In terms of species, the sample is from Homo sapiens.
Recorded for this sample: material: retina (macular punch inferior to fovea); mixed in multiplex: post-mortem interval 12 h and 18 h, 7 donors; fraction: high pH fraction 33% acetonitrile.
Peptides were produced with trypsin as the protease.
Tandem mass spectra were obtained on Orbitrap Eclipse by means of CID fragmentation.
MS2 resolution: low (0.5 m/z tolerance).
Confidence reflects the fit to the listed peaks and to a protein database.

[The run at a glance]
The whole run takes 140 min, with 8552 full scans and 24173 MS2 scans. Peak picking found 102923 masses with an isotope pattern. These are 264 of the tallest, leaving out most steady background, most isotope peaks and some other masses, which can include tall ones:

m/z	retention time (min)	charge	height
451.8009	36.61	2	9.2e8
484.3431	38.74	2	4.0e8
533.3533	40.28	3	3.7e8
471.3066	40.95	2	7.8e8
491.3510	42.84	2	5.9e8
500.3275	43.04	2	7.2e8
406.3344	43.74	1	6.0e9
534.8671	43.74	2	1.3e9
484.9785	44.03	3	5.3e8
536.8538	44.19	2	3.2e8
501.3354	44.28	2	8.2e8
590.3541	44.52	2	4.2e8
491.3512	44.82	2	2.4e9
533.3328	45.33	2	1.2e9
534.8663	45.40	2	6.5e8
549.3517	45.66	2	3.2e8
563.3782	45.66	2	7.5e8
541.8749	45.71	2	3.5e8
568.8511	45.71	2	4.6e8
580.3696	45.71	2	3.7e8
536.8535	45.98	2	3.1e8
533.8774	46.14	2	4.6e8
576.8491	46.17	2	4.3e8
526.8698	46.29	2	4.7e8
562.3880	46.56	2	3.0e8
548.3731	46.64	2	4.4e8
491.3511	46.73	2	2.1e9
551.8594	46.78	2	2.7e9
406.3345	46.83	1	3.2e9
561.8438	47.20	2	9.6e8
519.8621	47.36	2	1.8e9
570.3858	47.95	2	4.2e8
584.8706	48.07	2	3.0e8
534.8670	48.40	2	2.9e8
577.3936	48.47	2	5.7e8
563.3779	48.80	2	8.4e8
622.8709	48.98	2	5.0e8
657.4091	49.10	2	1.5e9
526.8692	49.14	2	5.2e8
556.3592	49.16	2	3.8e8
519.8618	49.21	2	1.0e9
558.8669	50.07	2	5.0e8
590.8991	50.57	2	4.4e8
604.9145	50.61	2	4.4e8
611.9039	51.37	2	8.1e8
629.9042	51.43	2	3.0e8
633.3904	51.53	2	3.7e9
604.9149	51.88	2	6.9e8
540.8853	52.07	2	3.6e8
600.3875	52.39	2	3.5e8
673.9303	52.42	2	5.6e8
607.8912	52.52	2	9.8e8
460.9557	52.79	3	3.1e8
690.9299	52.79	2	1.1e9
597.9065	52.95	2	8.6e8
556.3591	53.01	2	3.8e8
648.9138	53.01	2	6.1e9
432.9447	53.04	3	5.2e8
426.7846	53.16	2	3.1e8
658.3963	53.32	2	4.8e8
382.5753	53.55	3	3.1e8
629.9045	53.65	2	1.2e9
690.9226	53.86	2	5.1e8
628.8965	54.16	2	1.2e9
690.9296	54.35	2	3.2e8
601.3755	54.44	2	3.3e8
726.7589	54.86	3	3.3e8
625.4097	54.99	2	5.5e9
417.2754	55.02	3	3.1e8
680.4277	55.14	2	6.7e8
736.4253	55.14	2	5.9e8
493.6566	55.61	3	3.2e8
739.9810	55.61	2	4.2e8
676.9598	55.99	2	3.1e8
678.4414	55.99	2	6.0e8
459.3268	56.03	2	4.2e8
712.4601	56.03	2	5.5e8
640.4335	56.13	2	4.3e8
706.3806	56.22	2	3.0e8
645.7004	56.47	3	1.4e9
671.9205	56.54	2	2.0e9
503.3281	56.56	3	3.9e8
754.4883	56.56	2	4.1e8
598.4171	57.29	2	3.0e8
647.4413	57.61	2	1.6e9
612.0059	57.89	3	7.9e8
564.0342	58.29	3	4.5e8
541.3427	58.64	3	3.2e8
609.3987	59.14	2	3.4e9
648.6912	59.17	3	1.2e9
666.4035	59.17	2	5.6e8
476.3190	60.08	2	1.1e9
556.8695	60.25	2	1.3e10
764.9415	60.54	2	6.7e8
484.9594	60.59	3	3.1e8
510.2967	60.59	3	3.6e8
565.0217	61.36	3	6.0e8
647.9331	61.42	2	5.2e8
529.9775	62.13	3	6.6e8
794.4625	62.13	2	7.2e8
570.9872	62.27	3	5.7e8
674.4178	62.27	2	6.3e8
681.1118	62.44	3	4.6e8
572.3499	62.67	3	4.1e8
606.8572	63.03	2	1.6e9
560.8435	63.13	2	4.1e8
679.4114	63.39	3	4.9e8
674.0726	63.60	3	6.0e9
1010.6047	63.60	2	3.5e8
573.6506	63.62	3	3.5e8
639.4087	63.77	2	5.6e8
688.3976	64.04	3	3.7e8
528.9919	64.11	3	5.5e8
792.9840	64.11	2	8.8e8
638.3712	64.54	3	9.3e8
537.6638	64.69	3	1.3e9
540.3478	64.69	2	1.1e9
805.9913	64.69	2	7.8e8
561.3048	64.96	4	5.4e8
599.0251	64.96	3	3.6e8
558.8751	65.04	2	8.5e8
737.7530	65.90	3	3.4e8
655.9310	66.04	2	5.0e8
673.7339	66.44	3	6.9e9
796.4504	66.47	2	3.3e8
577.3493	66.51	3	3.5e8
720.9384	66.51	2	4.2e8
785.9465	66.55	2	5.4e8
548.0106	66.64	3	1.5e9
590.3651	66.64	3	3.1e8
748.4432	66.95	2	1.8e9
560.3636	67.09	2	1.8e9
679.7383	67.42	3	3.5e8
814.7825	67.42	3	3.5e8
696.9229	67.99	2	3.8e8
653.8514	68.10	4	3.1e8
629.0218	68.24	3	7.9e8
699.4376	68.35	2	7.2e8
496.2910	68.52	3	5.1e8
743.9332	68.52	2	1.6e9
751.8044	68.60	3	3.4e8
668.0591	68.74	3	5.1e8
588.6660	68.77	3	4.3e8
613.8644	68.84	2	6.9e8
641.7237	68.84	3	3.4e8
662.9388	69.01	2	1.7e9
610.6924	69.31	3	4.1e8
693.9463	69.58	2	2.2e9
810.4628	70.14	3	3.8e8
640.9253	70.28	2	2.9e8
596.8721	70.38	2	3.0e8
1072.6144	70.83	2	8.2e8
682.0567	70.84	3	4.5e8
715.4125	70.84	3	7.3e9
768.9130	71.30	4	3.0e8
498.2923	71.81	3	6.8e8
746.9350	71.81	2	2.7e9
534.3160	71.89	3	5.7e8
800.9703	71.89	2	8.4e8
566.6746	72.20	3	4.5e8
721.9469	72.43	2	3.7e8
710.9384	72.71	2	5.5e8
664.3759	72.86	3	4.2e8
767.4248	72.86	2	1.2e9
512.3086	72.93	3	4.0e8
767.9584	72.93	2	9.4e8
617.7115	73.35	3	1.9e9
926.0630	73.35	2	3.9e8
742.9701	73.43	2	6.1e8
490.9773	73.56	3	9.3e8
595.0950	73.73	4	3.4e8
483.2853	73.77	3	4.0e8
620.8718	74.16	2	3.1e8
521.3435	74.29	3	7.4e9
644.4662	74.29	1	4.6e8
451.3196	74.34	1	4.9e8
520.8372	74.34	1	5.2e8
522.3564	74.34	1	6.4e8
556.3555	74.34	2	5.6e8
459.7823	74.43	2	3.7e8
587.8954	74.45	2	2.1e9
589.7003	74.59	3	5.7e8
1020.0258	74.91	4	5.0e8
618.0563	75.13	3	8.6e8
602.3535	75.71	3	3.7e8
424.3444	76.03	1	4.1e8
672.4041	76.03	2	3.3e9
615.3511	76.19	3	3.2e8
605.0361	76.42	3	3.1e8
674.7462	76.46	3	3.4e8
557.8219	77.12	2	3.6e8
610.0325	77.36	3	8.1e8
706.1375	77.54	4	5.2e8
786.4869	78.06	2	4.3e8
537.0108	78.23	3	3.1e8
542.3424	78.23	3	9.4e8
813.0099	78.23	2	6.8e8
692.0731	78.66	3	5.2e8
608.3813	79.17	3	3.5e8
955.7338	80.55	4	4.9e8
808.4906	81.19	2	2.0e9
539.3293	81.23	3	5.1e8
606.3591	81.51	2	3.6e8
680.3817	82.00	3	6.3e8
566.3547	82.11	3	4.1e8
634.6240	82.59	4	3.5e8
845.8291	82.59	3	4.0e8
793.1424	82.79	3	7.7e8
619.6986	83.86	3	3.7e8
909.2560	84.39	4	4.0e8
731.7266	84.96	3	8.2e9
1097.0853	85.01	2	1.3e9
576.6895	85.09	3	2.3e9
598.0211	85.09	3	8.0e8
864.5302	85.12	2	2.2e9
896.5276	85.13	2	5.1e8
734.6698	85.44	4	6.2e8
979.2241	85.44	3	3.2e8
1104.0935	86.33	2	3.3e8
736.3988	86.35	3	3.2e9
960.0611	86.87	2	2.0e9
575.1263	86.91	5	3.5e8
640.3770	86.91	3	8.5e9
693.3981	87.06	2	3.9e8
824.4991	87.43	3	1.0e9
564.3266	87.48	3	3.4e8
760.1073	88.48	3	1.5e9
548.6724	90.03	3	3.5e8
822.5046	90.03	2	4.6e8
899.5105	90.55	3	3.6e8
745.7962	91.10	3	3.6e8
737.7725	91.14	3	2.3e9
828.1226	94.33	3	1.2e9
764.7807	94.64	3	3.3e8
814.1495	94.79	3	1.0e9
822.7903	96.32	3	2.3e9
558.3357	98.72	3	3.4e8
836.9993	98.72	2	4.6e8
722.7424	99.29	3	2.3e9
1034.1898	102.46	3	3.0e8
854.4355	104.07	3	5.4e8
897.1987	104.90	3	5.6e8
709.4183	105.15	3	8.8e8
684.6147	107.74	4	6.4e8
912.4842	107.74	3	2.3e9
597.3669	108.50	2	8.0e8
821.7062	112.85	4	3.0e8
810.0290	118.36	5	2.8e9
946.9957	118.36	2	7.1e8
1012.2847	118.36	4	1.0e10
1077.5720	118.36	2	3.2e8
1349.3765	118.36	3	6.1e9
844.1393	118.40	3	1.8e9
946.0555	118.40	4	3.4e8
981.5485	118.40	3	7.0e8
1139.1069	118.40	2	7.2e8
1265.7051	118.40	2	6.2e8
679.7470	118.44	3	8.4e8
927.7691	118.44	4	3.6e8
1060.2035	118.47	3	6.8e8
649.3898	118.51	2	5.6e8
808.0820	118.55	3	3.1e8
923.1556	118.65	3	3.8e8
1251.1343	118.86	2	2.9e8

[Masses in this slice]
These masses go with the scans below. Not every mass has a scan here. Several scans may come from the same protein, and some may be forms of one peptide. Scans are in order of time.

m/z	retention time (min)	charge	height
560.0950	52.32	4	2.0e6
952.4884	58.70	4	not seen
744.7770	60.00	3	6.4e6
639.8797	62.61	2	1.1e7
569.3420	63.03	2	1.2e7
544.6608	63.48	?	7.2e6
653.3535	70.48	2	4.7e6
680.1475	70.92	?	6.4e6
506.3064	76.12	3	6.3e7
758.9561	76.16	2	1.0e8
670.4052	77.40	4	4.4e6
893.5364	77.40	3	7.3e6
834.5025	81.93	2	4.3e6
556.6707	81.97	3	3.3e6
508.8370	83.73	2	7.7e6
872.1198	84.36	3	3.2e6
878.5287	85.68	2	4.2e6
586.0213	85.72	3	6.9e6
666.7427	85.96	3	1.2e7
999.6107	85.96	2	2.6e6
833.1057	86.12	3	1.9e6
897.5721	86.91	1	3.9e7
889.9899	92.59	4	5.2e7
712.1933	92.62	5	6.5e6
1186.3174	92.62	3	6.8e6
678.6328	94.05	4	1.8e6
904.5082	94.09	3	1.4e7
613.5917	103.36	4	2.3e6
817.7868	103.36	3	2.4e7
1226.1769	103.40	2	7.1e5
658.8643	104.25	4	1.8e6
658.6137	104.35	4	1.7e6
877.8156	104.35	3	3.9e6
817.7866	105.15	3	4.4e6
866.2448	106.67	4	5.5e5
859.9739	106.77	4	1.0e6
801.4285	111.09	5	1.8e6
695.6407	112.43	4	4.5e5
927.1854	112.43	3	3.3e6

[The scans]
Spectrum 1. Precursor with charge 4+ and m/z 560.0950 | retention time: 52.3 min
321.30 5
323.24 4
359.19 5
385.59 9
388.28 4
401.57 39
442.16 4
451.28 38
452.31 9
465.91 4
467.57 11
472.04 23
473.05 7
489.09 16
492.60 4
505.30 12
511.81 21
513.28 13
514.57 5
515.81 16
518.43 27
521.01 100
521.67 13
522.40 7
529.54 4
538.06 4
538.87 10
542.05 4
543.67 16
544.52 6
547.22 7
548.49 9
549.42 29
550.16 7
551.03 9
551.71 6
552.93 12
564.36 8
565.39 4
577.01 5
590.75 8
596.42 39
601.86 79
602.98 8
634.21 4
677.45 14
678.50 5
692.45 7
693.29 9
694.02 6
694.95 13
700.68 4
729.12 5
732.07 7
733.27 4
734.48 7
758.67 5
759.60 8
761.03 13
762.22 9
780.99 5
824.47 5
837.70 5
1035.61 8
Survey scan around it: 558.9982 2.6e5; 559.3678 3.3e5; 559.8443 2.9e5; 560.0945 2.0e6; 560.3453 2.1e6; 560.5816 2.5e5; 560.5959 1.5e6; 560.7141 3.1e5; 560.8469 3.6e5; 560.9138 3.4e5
Likeliest peptide: [+304.2071]-AHQEK[+304.2071]PNFIIK[+304.2071]
How sure: almost certain
Protein: Histidine--tRNA ligase, mitochondrial (HARS2, P49590)
Labelled peaks:
- 385.59: b4++
- 401.57: b5+++
- 451.28: y1
- 452.31: y1 isotope
- 472.04: b7+++
- 513.28: b2
- 518.43: y6++
- 521.01: b8+++
- 564.36: y2
- 596.42: b10+++
- 601.86: b5++
- 677.45: y3
- 678.50: y3 isotope
- 734.48: y7++
- 780.99: b8++
- 824.47: y4
- 837.70: b9++
- 1035.61: y6

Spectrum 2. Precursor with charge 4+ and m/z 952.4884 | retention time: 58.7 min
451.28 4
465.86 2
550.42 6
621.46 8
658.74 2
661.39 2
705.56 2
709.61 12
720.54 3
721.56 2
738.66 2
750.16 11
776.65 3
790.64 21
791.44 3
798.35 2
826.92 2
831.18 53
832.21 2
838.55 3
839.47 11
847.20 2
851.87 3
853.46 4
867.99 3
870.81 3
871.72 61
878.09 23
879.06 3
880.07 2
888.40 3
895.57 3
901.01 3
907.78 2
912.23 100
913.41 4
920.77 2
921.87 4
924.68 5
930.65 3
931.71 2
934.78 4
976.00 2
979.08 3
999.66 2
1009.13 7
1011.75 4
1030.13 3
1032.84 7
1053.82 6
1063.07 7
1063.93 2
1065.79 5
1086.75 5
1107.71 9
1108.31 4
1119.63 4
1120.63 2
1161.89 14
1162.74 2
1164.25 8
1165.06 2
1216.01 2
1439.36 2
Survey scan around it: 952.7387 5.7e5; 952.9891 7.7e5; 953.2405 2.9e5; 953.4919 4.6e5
Likeliest peptide: none found

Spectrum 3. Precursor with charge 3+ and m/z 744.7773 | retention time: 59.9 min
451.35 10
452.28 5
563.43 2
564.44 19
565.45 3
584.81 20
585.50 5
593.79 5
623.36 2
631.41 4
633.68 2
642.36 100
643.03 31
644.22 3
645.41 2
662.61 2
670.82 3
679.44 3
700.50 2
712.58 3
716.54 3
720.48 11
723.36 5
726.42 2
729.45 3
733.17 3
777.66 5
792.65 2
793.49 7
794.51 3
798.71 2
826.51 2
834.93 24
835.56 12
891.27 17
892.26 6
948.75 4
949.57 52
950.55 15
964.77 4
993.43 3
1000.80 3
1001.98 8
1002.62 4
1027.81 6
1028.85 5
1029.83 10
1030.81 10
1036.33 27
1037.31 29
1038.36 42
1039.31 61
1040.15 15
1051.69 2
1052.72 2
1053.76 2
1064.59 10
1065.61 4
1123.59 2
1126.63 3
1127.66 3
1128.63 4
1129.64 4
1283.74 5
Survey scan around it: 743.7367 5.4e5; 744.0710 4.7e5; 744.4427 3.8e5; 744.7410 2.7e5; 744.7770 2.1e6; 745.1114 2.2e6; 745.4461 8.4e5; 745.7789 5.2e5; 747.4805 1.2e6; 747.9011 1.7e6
Likeliest peptide: [+304.2071]-FGNLK[+304.2071]N[+0.9840]GVNDIK[+304.2071]
How sure: almost certain
Protein: cAMP-dependent protein kinase catalytic subunit alpha (PRKACA, P17612)
Labelled peaks:
- 451.35: y1
- 564.44: y2
- 565.45: y2 isotope
- 584.81: b5++
- 623.36: b3
- 642.36: b6++
- 679.44: y3
- 720.48: b8++
- 793.49: y4
- 794.51: y4 isotope
- 834.93: b10++
- 891.27: y11++
- 949.57: y6
- 950.55: y6 isotope
- 1064.59: y7
- 1065.61: y7 isotope
- 1283.74: b6

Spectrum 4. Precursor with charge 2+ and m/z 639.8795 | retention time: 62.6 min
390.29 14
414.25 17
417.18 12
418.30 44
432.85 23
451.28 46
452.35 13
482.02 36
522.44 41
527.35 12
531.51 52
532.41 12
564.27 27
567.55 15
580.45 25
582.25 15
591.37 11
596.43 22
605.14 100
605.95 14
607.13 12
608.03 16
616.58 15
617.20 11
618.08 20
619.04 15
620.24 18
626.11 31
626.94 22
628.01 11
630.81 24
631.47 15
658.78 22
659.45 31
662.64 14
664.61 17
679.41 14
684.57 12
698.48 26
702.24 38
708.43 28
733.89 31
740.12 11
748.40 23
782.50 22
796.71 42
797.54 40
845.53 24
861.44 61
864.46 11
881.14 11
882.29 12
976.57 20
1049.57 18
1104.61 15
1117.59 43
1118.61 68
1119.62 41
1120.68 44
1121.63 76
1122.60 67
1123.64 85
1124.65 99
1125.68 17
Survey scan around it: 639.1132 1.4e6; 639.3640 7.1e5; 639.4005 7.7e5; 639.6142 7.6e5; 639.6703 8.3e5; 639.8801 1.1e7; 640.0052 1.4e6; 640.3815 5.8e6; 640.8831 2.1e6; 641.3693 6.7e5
Likeliest peptide: [+304.2071]-LIQSVMGAR
How sure: highly likely
Protein: NAD(+) hydrolase SARM1 (SARM1, Q6SZW1)
Labelled peaks:
- 390.29: a1
- 417.18: y4-NH3
- 418.30: b1
- 531.51: b2
- 532.41: b2 isotope
- 620.24: y6
- 630.81: precursor-H2O++
- 659.45: b3
- 748.40: y7
- 845.53: b5
- 861.44: y8
- 976.57: b6
- 1104.61: b8

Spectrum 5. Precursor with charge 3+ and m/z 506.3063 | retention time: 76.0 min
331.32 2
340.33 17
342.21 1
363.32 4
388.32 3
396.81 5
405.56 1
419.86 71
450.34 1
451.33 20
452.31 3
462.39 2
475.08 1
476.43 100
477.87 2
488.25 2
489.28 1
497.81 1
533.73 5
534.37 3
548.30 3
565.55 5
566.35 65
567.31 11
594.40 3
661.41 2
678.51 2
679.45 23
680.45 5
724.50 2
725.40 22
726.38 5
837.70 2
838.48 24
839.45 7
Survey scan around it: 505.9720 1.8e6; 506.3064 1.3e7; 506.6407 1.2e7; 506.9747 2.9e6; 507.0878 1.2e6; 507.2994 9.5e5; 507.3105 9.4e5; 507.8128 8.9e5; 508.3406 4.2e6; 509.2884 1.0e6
Likeliest peptide: [+304.2071]-AFAMIIDK[+304.2071]
How sure: almost certain
Protein: Poly(rC)-binding protein 1 (PCBP1, Q15365) (or a close relative)
Labelled peaks:
- 340.33: y3++
- 363.32: b4++
- 396.81: y4++
- 419.86: b5++
- 451.33: y1
- 452.31: y1 isotope
- 476.43: b6++
- 533.73: b7++
- 548.30: y2-H2O
- 566.35: y2
- 567.31: y2 isotope
- 594.40: b3
- 661.41: y3-H2O
- 679.45: y3
- 680.45: y3 isotope
- 725.40: b4
- 726.38: b4 isotope
- 838.48: b5
- 839.45: b5 isotope

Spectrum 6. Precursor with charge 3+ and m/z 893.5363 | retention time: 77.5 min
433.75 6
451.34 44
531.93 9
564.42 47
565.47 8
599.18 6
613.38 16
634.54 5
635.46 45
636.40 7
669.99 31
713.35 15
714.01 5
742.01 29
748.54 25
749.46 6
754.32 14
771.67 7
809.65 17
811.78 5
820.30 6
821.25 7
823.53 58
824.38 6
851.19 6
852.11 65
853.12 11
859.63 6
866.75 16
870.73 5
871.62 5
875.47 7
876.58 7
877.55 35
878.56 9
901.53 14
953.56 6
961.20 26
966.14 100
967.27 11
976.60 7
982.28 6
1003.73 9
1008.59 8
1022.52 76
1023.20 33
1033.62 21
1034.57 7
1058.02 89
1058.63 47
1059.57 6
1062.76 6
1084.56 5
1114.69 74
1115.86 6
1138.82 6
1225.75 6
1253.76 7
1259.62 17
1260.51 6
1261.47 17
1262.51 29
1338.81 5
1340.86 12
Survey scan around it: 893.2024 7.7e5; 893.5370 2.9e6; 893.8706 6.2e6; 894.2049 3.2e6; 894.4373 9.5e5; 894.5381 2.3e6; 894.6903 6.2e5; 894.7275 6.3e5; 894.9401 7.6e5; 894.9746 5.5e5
Likeliest peptide: [+304.2071]-K[+304.2071]EPVYLSGYGVELAIK[+304.2071]
How sure: almost certain
Protein: UDP-glucose:glycoprotein glucosyltransferase 1 (UGGT1, Q9NYU2)
Labelled peaks:
- 433.75: b2++
- 451.34: y1
- 531.93: b4++
- 564.42: y2
- 565.47: y2 isotope
- 613.38: b5++
- 635.46: y3
- 636.40: y3 isotope
- 669.99: b6++
- 713.35: b7++
- 742.01: b8++
- 748.54: y4
- 749.46: y4 isotope
- 823.53: b9++
- 852.11: b10++
- 859.63: y5-H2O
- 877.55: y5
- 878.56: y5 isotope
- 901.53: b11++
- 966.14: b12++
- 976.60: y6
- 1022.52: b13++
- 1033.62: y7
- 1034.57: y7 isotope
- 1058.02: b14++
- 1062.76: b4
- 1114.69: b15++
- 1225.75: b5
- 1253.76: y9
- 1338.81: b6
- 1340.86: y10

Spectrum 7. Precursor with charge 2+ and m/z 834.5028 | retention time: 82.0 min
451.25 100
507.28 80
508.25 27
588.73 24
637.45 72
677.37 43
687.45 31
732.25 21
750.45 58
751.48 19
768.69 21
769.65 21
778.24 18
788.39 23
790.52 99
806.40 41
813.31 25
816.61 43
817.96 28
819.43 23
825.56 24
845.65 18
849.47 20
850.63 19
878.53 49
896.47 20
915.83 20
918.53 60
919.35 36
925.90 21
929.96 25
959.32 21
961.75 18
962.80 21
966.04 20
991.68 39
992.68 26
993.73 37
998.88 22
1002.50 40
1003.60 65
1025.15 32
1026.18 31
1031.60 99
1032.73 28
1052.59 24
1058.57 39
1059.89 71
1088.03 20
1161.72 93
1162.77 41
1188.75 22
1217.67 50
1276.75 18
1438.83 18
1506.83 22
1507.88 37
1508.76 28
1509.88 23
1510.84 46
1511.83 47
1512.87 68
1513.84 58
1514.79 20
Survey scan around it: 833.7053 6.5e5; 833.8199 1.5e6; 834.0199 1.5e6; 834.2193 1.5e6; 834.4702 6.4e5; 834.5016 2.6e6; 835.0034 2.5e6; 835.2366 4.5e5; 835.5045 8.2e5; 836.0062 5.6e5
Likeliest peptide: [+304.2071]-SDGLLQLWK[+304.2071]
How sure: almost certain
Protein: Pleckstrin homology-like domain family A member 1 (PHLDA1, Q8WV24)
Labelled peaks:
- 451.25: y1
- 507.28: b2
- 508.25: b2 isotope
- 637.45: y2
- 677.37: b4
- 750.45: y3
- 751.48: y3 isotope
- 790.52: b5
- 825.56: precursor-H2O++
- 878.53: y4
- 918.53: b6
- 919.35: b6 isotope
- 991.68: y5
- 992.68: y5 isotope
- 1031.60: b7
- 1032.73: b7 isotope
- 1161.72: y7
- 1162.77: y7 isotope
- 1217.67: b8
- 1276.75: y8

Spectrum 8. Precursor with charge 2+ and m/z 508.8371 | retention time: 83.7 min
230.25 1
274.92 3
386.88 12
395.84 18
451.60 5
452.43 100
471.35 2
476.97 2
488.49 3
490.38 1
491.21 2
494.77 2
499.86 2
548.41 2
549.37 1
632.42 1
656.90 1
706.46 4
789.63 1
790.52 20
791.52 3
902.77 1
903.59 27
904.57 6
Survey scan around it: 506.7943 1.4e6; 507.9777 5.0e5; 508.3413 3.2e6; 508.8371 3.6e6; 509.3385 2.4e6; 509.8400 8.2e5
Likeliest peptide: unidentified

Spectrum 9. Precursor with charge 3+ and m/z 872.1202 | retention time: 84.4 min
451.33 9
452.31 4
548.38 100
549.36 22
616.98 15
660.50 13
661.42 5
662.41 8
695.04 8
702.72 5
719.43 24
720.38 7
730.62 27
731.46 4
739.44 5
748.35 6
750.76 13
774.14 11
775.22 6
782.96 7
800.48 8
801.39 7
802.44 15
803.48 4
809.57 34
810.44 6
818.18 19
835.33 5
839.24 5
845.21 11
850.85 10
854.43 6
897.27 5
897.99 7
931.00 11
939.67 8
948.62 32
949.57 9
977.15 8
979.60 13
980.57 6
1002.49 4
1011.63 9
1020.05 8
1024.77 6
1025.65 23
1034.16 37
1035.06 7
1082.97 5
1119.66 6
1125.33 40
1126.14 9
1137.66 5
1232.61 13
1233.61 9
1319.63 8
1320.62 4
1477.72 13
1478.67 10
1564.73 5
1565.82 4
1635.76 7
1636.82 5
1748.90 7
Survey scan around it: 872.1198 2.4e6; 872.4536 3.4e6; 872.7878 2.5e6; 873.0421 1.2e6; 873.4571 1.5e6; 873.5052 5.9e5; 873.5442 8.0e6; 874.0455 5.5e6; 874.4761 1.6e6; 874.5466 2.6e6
Likeliest peptide: [+304.2071]-FFDSFGNLSSASAIM[+15.9949]GNPK[+304.2071]
How sure: almost certain
Protein: Hemoglobin subunit gamma-1 (HBG1, P69891) (or a close relative)
Labelled peaks:
- 451.33: y1
- 452.31: b1
- 548.38: y2
- 549.36: y2 isotope
- 616.98: b8++
- 660.50: b9++
- 662.41: y3
- 695.04: b10-H2O++
- 719.43: y4
- 720.38: y4 isotope
- 730.62: b11-H2O++
- 748.35: y12++
- 774.14: b12-H2O++
- 782.96: b12++
- 809.57: b13-H2O++
- 818.18: b13++
- 939.67: b15-H2O++
- 948.62: b15++
- 977.15: b16++
- 979.60: y6
- 980.57: y6 isotope
- 1034.16: b17++
- 1137.66: y8
- 1232.61: b8
- 1233.61: b8 isotope
- 1319.63: b9
- 1320.62: b9 isotope
- 1477.72: b11
- 1478.67: b11 isotope
- 1564.73: b12
- 1565.82: b12 isotope
- 1635.76: b13
- 1636.82: b13 isotope
- 1748.90: b14

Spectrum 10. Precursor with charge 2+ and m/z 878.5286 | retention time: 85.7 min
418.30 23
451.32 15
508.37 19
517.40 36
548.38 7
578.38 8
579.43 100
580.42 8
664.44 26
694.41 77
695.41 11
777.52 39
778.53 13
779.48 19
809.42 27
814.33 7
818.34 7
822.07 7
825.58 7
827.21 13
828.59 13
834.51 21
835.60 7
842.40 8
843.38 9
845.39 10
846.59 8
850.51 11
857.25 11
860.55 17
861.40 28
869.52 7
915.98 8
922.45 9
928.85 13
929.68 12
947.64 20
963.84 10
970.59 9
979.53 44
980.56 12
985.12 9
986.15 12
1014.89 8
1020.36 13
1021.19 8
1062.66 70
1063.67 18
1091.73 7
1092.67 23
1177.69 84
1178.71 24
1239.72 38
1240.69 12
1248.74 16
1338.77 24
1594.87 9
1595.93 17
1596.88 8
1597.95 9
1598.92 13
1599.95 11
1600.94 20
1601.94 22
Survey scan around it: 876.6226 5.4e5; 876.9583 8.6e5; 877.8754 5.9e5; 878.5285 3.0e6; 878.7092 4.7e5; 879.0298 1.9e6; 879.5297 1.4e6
Likeliest peptide: [+304.2071]-LVFLGLDN[+0.9840]AGK[+304.2071]
How sure: almost certain
Protein: Small COPII coat GTPase SAR1A (SAR1A, Q9NR31) (or a close relative)
Labelled peaks:
- 418.30: b1
- 451.32: y1
- 508.37: y2
- 517.40: b2
- 579.43: y3
- 580.42: y3 isotope
- 664.44: b3
- 694.41: y4
- 695.41: y4 isotope
- 777.52: b4
- 778.53: b4 isotope
- 809.42: y5
- 834.51: b5
- 835.60: b5 isotope
- 869.52: precursor-H2O++
- 922.45: y6
- 947.64: b6
- 979.53: y7
- 980.56: y7 isotope
- 1062.66: b7
- 1063.67: b7 isotope
- 1092.67: y8
- 1177.69: b8
- 1178.71: b8 isotope
- 1239.72: y9
- 1240.69: y9 isotope
- 1248.74: b9
- 1338.77: y10

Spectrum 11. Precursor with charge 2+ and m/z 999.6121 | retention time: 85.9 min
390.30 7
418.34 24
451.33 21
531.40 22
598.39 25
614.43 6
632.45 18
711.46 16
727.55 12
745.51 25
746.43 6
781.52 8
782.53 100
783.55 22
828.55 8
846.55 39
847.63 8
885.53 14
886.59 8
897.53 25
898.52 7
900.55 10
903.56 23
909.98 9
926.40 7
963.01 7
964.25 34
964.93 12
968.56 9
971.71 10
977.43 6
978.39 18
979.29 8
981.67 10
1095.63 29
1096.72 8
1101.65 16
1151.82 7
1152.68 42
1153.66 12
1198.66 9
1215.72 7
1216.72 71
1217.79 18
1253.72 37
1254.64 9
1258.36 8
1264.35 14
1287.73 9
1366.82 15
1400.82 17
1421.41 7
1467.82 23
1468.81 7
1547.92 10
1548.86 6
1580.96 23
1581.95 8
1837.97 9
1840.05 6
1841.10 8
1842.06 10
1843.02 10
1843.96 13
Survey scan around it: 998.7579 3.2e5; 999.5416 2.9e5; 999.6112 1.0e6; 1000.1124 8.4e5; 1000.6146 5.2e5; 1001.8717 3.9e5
Likeliest peptide: [+304.2071]-IITLTGPTN[+0.9840]AIFK[+304.2071]
How sure: almost certain
Protein: Poly(rC)-binding protein 1 (PCBP1, Q15365)
Labelled peaks:
- 390.30: a1
- 418.34: b1
- 451.33: y1
- 531.40: b2
- 598.39: y2
- 614.43: b3-H2O
- 632.45: b3
- 711.46: y3
- 727.55: b4-H2O
- 745.51: b4
- 746.43: b4 isotope
- 782.53: y4
- 783.55: y4 isotope
- 828.55: b5-H2O
- 846.55: b5
- 847.63: b5 isotope
- 885.53: b6-H2O
- 886.59: b6-H2O isotope
- 897.53: y5
- 898.52: y5 isotope
- 903.56: b6
- 1095.63: y7
- 1096.72: y7 isotope
- 1101.65: b8
- 1152.68: y8
- 1153.66: y8 isotope
- 1198.66: b9-H2O
- 1216.72: b9
- 1217.79: b9 isotope
- 1253.72: y9
- 1254.64: y9 isotope
- 1287.73: b10
- 1366.82: y10
- 1400.82: b11
- 1467.82: y11
- 1468.81: y11 isotope
- 1547.92: b12
- 1548.86: b12 isotope
- 1580.96: y12
- 1581.95: y12 isotope

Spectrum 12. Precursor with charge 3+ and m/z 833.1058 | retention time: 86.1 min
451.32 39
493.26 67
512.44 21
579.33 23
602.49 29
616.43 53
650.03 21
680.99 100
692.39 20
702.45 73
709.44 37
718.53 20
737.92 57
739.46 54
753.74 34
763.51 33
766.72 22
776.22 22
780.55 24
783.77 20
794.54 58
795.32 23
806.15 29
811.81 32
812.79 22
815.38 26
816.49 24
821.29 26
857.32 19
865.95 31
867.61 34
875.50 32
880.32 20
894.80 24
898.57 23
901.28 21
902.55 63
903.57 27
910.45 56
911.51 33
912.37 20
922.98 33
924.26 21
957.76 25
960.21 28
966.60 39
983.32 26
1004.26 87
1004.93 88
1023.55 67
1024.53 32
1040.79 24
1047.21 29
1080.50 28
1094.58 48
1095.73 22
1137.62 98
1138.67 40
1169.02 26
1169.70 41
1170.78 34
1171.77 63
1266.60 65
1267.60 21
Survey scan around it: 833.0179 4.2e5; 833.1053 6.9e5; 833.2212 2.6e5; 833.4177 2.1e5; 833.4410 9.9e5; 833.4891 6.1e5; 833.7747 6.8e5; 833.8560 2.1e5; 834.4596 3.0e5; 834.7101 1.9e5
Likeliest peptide: [+304.2071]-ISYAVQGAHEGGIFALC[+57.0215]MLR
How sure: almost certain
Protein: Echinoderm microtubule-associated protein-like 1 (EML1, O00423)
Labelled peaks:
- 512.44: y8++ or b7++
- 579.33: y4
- 616.43: b9++
- 680.99: b10++
- 692.39: y5
- 702.45: y12++
- 709.44: b11++
- 737.92: y13++ or b12++
- 739.46: b4
- 763.51: y6
- 766.72: y14++
- 794.54: b13++
- 880.32: y16++
- 910.45: y7
- 911.51: y7 isotope
- 960.21: b16++
- 966.60: b6
- 1023.55: y8 or b7
- 1040.79: y19++
- 1080.50: y9
- 1094.58: b8
- 1095.73: b8 isotope
- 1137.62: y10
- 1138.67: y10 isotope
- 1266.60: y11
- 1267.60: y11 isotope

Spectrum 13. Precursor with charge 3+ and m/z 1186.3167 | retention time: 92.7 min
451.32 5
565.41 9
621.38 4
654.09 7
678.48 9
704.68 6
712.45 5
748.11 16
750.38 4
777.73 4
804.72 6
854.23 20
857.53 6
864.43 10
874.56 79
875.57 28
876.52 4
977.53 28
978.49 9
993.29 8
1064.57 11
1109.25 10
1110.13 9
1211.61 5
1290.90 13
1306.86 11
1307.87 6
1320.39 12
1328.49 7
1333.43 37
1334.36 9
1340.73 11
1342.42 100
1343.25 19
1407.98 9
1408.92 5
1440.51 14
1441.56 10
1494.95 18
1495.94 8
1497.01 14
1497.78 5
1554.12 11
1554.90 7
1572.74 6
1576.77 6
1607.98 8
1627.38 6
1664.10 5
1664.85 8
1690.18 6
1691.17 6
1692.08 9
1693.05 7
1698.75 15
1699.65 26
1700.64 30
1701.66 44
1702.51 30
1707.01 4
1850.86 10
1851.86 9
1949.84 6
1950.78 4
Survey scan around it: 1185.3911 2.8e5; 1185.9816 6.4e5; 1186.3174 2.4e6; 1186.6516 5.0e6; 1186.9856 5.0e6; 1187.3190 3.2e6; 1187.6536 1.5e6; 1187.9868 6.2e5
Likeliest peptide: [+304.2071]-TSQENISFETMYDVLSTK[+304.2071]PVLNK[+304.2071]
How sure: almost certain
Protein: Acid ceramidase (ASAH1, Q13510)
Labelled peaks:
- 451.32: y1
- 565.41: y2
- 621.38: b3
- 654.09: y6++
- 678.48: y3
- 704.68: y7++
- 748.11: y8++
- 750.38: b4
- 804.72: y9++
- 854.23: y10++
- 857.53: y5-NH3
- 864.43: b5
- 874.56: y5
- 875.57: y5 isotope
- 977.53: b6
- 978.49: b6 isotope
- 993.29: y12++
- 1064.57: b7
- 1109.25: y14++
- 1211.61: b8
- 1290.90: y17++
- 1306.86: y6
- 1307.87: y6 isotope
- 1333.43: b18-H2O++
- 1340.73: b9
- 1342.42: b18++
- 1407.98: y7
- 1408.92: y7 isotope
- 1440.51: b20++
- 1494.95: y8
- 1495.94: y8 isotope
- 1497.01: b21++
- 1554.12: b22++
- 1572.74: b11
- 1607.98: y9
- 1707.01: y10
- 1850.86: b13
- 1851.86: b13 isotope
- 1949.84: b14
- 1950.78: b14 isotope

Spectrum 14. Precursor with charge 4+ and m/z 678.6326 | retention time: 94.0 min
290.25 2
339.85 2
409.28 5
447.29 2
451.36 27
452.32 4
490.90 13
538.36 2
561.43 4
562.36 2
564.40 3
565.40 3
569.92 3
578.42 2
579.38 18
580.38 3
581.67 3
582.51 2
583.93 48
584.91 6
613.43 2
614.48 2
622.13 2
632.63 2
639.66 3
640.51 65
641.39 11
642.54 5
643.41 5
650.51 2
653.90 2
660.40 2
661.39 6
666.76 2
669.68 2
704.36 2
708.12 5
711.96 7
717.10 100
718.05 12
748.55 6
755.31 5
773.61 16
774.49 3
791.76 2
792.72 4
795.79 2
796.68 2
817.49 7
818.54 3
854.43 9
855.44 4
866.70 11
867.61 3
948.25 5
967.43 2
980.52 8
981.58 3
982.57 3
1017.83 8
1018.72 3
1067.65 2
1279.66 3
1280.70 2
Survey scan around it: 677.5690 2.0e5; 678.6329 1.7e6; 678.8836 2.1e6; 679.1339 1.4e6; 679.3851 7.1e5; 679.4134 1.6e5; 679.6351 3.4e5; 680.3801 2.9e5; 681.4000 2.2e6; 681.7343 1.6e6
Likeliest peptide: [+304.2071]-AAPC[+57.0215]IYWLPLTDSQIVQK[+304.2071]
How sure: almost certain
Protein: Apoptotic chromatin condensation inducer in the nucleus (ACIN1, Q9UKV3)
Labelled peaks:
- 339.85: y3++
- 447.29: b2
- 451.36: y1
- 452.32: y1 isotope
- 490.90: b6++
- 579.38: y2
- 580.38: y2 isotope
- 583.93: b7++
- 640.51: b8++
- 704.36: b4
- 717.10: y10++
- 773.61: y11++ or y4-H2O
- 817.49: b5
- 818.54: b5 isotope
- 866.70: y12++
- 948.25: y13++
- 980.52: b6
- 981.58: b6 isotope
- 1017.83: b15++
- 1279.66: b8
- 1280.70: b8 isotope

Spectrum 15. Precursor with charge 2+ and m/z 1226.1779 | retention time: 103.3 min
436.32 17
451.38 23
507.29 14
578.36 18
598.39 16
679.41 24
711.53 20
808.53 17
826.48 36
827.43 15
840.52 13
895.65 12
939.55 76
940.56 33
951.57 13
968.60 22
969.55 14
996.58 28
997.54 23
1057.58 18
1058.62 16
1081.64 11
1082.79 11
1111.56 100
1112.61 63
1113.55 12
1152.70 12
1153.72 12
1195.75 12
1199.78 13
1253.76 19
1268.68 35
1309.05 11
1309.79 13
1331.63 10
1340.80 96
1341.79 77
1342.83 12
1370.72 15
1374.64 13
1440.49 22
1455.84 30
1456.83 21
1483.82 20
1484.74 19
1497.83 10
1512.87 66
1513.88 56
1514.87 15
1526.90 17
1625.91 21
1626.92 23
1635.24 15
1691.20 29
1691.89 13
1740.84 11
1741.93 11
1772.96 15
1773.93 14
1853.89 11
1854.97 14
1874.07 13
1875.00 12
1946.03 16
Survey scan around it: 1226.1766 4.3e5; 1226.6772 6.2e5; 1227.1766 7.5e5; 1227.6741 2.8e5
Likeliest peptide: [+304.2071]-MAATFIGN[+0.9840]STAIQELFK[+304.2071]
How sure: almost certain
Protein: Tubulin beta-4A chain (TUBB4A, P04350)
Labelled peaks:
- 436.32: b1
- 451.38: y1
- 507.29: b2
- 578.36: b3
- 598.39: y2
- 679.41: b4
- 711.53: y3
- 808.53: b5-H2O
- 826.48: b5
- 827.43: b5 isotope
- 840.52: y4
- 939.55: b6
- 940.56: b6 isotope
- 951.57: y5-NH3
- 968.60: y5
- 969.55: y5 isotope
- 996.58: b7
- 1081.64: y6
- 1111.56: b8
- 1112.61: b8 isotope
- 1152.70: y7
- 1253.76: y8
- 1340.80: y9
- 1341.79: y9 isotope
- 1370.72: b11
- 1455.84: y10
- 1456.83: y10 isotope
- 1483.82: b12
- 1484.74: b12 isotope
- 1512.87: y11
- 1513.88: y11 isotope
- 1625.91: y12
- 1626.92: y12 isotope
- 1740.84: b14
- 1741.93: b14 isotope
- 1772.96: y13
- 1773.93: y13 isotope
- 1853.89: b15
- 1854.97: b15 isotope
- 1874.07: y14
- 1875.00: y14 isotope

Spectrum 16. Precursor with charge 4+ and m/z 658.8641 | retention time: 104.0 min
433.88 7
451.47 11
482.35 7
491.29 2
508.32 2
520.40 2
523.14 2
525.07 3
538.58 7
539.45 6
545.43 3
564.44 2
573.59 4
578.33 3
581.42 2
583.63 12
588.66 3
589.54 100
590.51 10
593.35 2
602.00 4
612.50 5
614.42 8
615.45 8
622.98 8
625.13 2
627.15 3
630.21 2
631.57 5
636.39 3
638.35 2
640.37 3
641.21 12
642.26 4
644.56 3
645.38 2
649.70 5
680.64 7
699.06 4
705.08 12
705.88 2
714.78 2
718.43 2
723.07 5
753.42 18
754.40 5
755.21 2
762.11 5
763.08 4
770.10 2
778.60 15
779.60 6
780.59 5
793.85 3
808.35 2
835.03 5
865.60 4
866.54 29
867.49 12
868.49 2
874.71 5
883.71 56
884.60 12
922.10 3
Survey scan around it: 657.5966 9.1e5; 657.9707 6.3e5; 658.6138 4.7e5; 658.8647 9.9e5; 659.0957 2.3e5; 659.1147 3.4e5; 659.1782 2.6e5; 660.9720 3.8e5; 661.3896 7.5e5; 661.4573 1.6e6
Likeliest peptide: [+304.2071]-SVFDIPIFTEEFLNHSK[+304.2071] picked at isotope +1
How sure: almost certain
Protein: High mobility group protein 20A (HMG20A, Q9NP66)
Labelled peaks:
- 451.47: y1
- 491.29: b2
- 589.54: y12+++
- 705.08: y9++
- 753.42: b4
- 754.40: b4 isotope
- 778.60: y10++
- 866.54: b5
- 867.49: b5 isotope
- 883.71: y12++

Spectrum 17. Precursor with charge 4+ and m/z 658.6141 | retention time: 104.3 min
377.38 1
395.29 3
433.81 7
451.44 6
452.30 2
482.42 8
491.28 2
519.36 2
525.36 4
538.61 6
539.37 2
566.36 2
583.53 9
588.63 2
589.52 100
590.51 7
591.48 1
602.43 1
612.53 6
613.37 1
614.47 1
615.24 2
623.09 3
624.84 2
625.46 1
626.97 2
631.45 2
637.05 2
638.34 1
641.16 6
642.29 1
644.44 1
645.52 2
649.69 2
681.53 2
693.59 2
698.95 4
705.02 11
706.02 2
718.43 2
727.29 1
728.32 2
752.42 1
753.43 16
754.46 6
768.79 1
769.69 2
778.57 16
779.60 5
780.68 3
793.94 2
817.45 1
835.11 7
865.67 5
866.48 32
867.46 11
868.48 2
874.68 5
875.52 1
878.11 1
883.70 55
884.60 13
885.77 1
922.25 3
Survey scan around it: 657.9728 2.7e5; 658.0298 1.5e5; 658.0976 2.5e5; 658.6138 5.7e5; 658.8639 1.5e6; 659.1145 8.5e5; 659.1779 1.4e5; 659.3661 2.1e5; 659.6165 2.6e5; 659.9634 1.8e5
Likeliest peptide: [+304.2071]-SVFDIPIFTEEFLNHSK[+304.2071]
How sure: almost certain
Protein: High mobility group protein 20A (HMG20A, Q9NP66)
Labelled peaks:
- 451.44: y1
- 452.30: y1 isotope
- 583.53: y12-H2O+++
- 589.52: y12+++
- 612.53: b8++
- 705.02: y9++
- 753.43: b4
- 754.46: b4 isotope
- 778.57: y10++
- 835.11: y11++
- 865.67: b12++
- 866.48: b5
- 867.46: b5 isotope
- 883.70: y12++
- 922.25: b13++

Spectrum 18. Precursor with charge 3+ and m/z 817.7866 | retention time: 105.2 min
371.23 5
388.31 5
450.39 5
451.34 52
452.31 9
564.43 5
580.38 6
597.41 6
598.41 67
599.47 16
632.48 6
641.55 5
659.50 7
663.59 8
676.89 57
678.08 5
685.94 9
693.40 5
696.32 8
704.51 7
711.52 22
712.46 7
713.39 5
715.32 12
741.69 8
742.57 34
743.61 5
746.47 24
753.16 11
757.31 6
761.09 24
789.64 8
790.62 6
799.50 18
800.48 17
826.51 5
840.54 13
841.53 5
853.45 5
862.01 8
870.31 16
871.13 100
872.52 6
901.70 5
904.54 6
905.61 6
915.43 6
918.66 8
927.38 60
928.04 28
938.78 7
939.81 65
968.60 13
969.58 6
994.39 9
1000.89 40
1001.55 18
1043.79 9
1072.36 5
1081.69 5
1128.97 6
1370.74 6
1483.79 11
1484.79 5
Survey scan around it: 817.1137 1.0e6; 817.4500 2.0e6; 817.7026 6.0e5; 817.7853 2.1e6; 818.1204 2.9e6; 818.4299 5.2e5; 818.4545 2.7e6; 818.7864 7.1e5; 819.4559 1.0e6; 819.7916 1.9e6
Same neutral mass as scan 15, in a different charge state, but 2 min later. Recurring here: scan 15's b11, b12, y1, y2, y3, y4, y5 and y6.
Likeliest peptide: [+304.2071]-MAATFIGN[+0.9840]STAIQELFK[+304.2071]
How sure: highly likely
Protein: Tubulin beta-4A chain (TUBB4A, P04350)
Labelled peaks:
- 451.34: y1
- 452.31: y1 isotope
- 580.38: y2-H2O
- 598.41: y2
- 599.47: y2 isotope
- 676.89: b11-H2O++
- 685.94: b11++
- 693.40: y3-H2O
- 711.52: y3
- 712.46: y3 isotope
- 742.57: b12++
- 826.51: b5
- 840.54: y4
- 841.53: y4 isotope
- 862.01: b14-H2O++
- 871.13: b14++
- 918.66: b15-H2O++
- 927.38: b15++
- 968.60: y5
- 969.58: y5 isotope
- 1000.89: b16++
- 1081.69: y6
- 1370.74: b11
- 1483.79: b12
- 1484.79: b12 isotope

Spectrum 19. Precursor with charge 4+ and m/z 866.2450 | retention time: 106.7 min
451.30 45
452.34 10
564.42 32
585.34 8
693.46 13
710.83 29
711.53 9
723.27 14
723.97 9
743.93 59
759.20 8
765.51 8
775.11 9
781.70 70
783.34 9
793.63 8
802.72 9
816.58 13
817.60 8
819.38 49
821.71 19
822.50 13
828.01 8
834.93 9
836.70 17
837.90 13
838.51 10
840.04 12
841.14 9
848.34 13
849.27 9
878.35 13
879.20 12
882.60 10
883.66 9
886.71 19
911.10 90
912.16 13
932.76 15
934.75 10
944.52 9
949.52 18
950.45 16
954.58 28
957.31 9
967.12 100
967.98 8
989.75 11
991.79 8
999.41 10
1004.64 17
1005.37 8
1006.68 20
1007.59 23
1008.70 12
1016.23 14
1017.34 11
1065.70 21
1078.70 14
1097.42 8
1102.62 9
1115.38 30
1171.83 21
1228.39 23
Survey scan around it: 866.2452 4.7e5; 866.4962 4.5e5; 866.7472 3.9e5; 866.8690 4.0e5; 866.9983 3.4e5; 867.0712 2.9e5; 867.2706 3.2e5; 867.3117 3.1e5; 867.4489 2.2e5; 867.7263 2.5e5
Likeliest peptide: [+304.2071]-LLTQLHYC[+57.0215]ESTGIPLVVIIGEQELK[+304.2071]
How sure: almost certain
Protein: Histidine--tRNA ligase, mitochondrial (HARS2, P49590)
Labelled peaks:
- 451.30: y1
- 452.34: y1 isotope
- 564.42: y2
- 693.46: y3
- 821.71: y12++
- 878.35: y13++
- 911.10: b13++
- 957.31: y15++
- 991.79: y16-H2O++
- 1007.59: y6
- 1008.70: y6 isotope
- 1016.23: b15++
- 1102.62: y7-H2O
- 1115.38: b17++
- 1171.83: b18++
- 1228.39: b19++

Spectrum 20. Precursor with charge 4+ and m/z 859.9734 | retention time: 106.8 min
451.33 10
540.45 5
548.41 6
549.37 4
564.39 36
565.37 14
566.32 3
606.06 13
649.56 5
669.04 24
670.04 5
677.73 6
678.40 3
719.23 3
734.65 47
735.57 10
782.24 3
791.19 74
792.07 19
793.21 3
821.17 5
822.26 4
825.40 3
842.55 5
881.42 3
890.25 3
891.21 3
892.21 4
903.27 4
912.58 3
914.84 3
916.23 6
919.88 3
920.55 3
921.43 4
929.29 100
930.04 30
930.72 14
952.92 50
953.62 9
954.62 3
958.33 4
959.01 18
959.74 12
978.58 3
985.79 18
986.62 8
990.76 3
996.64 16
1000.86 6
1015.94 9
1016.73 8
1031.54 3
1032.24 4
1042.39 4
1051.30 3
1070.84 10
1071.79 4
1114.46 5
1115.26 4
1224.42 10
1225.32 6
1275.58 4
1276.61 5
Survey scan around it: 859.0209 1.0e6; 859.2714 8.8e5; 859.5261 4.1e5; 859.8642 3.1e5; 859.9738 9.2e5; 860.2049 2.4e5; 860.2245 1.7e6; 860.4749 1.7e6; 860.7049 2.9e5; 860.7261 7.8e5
Likeliest peptide: [+304.2071]-YVNSLSELSGLIPMDC[+57.0215]IHIPESIIK[+304.2071]
How sure: almost certain
Protein: Protein prune homolog 2 (PRUNE2, Q8WUY3)
Labelled peaks:
- 451.33: y1
- 564.39: y2
- 565.37: y2 isotope
- 606.06: b8++
- 734.65: b11++
- 791.19: b12++
- 881.42: b5
- 929.29: y13++
- 953.62: b15-H2O++
- 985.79: y14++
- 1070.84: y16++
- 1224.42: b19++

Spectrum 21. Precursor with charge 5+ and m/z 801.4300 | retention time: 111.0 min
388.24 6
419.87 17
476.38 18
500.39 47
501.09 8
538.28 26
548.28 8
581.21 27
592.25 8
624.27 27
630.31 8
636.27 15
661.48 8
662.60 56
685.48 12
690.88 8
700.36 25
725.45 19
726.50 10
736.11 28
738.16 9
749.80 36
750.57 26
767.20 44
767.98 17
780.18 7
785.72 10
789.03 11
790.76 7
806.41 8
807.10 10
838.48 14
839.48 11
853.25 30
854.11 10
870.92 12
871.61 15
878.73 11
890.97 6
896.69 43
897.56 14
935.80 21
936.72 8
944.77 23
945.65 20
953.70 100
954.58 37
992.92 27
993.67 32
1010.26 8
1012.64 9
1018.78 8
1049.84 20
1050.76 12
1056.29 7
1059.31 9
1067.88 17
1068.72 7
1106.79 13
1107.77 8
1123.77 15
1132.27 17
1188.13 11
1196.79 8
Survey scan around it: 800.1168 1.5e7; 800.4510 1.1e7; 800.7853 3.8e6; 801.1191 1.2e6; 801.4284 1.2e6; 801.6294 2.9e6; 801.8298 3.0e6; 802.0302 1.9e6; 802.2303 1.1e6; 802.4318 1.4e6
Likeliest peptide: [+304.2071]-AFAMIIDK[+304.2071]LEEDINSSM[+15.9949]TNSTAASRPPVTLR
How sure: almost certain
Protein: Poly(rC)-binding protein 1 (PCBP1, Q15365)
Labelled peaks:
- 419.87: y7++ or b5++
- 636.27: y18+++
- 685.48: y13++
- 725.45: b4
- 726.50: b4 isotope
- 736.11: y14++
- 749.80: b8++
- 806.41: b9++
- 838.48: y7 or b5
- 853.25: y16++
- 870.92: b10++
- 896.69: y17++
- 935.80: b11++
- 953.70: y18++
- 1010.26: y19++
- 1067.88: y20++ or y10
- 1106.79: b14++
- 1132.27: y21++
- 1196.79: y22++

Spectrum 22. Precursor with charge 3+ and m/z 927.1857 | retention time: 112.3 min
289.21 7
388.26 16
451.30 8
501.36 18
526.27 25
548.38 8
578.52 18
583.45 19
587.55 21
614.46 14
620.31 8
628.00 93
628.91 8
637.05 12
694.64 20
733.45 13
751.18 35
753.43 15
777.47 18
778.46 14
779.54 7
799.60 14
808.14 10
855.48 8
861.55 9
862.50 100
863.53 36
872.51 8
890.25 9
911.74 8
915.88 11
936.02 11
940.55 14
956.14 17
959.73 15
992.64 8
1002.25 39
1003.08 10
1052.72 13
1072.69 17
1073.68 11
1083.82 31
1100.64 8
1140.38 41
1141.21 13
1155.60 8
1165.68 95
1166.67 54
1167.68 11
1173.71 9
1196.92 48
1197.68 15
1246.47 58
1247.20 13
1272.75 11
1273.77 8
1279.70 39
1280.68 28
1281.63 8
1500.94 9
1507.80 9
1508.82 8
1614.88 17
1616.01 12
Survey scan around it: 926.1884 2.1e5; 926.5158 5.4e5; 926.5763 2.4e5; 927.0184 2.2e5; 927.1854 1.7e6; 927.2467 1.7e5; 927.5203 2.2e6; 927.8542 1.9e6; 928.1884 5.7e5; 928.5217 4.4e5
Likeliest peptide: [+304.2071]-IAMLEPLTVDLNPQYYLLVNR
How sure: almost certain
Protein: KIF-binding protein (KIFBP, Q96EK5)
Labelled peaks:
- 289.21: y2
- 388.26: y3
- 501.36: y4
- 583.45: y9++
- 587.55: b8++
- 614.46: y5
- 620.31: b3
- 637.05: b9++
- 694.64: b10++
- 733.45: b4
- 751.18: b11++
- 777.47: y6
- 808.14: b12++
- 862.50: b5
- 863.53: b5 isotope
- 911.74: b14-H2O++
- 940.55: y7
- 959.73: y16++ or b6
- 1002.25: b15++
- 1072.69: b7
- 1073.68: b7 isotope
- 1083.82: b16++
- 1140.38: b17++
- 1165.68: y9
- 1166.67: y9 isotope
- 1173.71: b8
- 1196.92: b18++
- 1246.47: b19++
- 1272.75: b9
- 1273.77: b9 isotope
- 1279.70: y10
- 1280.68: y10 isotope
- 1500.94: b11
- 1507.80: y12
- 1508.82: y12 isotope
- 1614.88: b12
- 1616.01: b12 isotope

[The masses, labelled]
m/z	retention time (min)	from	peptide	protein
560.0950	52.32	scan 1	[+304.2071]-AHQEK[+304.2071]PNFIIK[+304.2071]	HARS2
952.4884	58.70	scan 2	unknown	-
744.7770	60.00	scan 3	[+304.2071]-FGNLK[+304.2071]N[+0.9840]GVNDIK[+304.2071]	PRKACA
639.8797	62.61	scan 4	[+304.2071]-LIQSVMGAR	SARM1
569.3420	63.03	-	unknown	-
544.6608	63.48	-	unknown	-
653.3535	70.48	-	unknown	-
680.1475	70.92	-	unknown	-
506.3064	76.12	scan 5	[+304.2071]-AFAMIIDK[+304.2071]	PCBP1 (or a close relative)
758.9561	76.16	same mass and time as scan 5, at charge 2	[+304.2071]-AFAMIIDK[+304.2071]	PCBP1 (or a close relative)
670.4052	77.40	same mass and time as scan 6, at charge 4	[+304.2071]-K[+304.2071]EPVYLSGYGVELAIK[+304.2071]	UGGT1
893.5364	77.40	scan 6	[+304.2071]-K[+304.2071]EPVYLSGYGVELAIK[+304.2071]	UGGT1
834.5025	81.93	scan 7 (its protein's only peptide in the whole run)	[+304.2071]-SDGLLQLWK[+304.2071]	PHLDA1 (rests on one peptide)
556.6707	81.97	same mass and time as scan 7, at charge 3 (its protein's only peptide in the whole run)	[+304.2071]-SDGLLQLWK[+304.2071]	PHLDA1 (rests on one peptide)
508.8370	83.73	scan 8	unknown	-
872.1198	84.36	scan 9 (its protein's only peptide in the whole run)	[+304.2071]-FFDSFGNLSSASAIM[+15.9949]GNPK[+304.2071]	HBG1 (or a close relative) (rests on one peptide)
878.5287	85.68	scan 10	[+304.2071]-LVFLGLDN[+0.9840]AGK[+304.2071]	SAR1A (or a close relative)
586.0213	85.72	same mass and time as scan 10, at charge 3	[+304.2071]-LVFLGLDN[+0.9840]AGK[+304.2071]	SAR1A (or a close relative)
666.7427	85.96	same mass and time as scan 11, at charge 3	[+304.2071]-IITLTGPTN[+0.9840]AIFK[+304.2071]	PCBP1
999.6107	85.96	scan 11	[+304.2071]-IITLTGPTN[+0.9840]AIFK[+304.2071]	PCBP1
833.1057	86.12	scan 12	[+304.2071]-ISYAVQGAHEGGIFALC[+57.0215]MLR	EML1
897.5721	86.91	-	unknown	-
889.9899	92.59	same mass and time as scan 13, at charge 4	[+304.2071]-TSQENISFETMYDVLSTK[+304.2071]PVLNK[+304.2071]	ASAH1
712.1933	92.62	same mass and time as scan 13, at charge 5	[+304.2071]-TSQENISFETMYDVLSTK[+304.2071]PVLNK[+304.2071]	ASAH1
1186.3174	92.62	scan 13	[+304.2071]-TSQENISFETMYDVLSTK[+304.2071]PVLNK[+304.2071]	ASAH1
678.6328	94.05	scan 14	[+304.2071]-AAPC[+57.0215]IYWLPLTDSQIVQK[+304.2071]	ACIN1
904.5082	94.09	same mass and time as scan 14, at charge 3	[+304.2071]-AAPC[+57.0215]IYWLPLTDSQIVQK[+304.2071]	ACIN1
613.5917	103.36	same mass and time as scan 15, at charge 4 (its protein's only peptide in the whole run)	[+304.2071]-MAATFIGN[+0.9840]STAIQELFK[+304.2071]	TUBB4A (rests on one peptide)
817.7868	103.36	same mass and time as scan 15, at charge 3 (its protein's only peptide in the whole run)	[+304.2071]-MAATFIGN[+0.9840]STAIQELFK[+304.2071]	TUBB4A (rests on one peptide)
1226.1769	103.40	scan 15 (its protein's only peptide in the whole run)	[+304.2071]-MAATFIGN[+0.9840]STAIQELFK[+304.2071]	TUBB4A (rests on one peptide)
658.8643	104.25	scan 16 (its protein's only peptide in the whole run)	[+304.2071]-SVFDIPIFTEEFLNHSK[+304.2071] picked at isotope +1	HMG20A (rests on one peptide)
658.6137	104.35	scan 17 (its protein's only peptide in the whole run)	[+304.2071]-SVFDIPIFTEEFLNHSK[+304.2071]	HMG20A (rests on one peptide)
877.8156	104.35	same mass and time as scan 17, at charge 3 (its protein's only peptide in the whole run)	[+304.2071]-SVFDIPIFTEEFLNHSK[+304.2071]	HMG20A (rests on one peptide)
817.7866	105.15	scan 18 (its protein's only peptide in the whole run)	[+304.2071]-MAATFIGN[+0.9840]STAIQELFK[+304.2071]	TUBB4A (rests on one peptide)
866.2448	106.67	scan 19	[+304.2071]-LLTQLHYC[+57.0215]ESTGIPLVVIIGEQELK[+304.2071]	HARS2
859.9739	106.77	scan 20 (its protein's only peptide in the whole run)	[+304.2071]-YVNSLSELSGLIPMDC[+57.0215]IHIPESIIK[+304.2071]	PRUNE2 (rests on one peptide)
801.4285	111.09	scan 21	[+304.2071]-AFAMIIDK[+304.2071]LEEDINSSM[+15.9949]TNSTAASRPPVTLR	PCBP1
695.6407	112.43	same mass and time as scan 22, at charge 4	[+304.2071]-IAMLEPLTVDLNPQYYLLVNR	KIFBP
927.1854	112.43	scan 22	[+304.2071]-IAMLEPLTVDLNPQYYLLVNR	KIFBP

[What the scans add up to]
- Scans 1 and 19: 2 peptides of Histidine--tRNA ligase, mitochondrial (HARS2, P49590). These scans cover residues 48-58 and 449-473 of its 506 residues.
- Scans 5, 11 and 21: 3 peptides of Poly(rC)-binding protein 1 (PCBP1, Q15365). These scans cover residues 58-101 of its 356 residues. 1 of the peptides could also come from a close relative.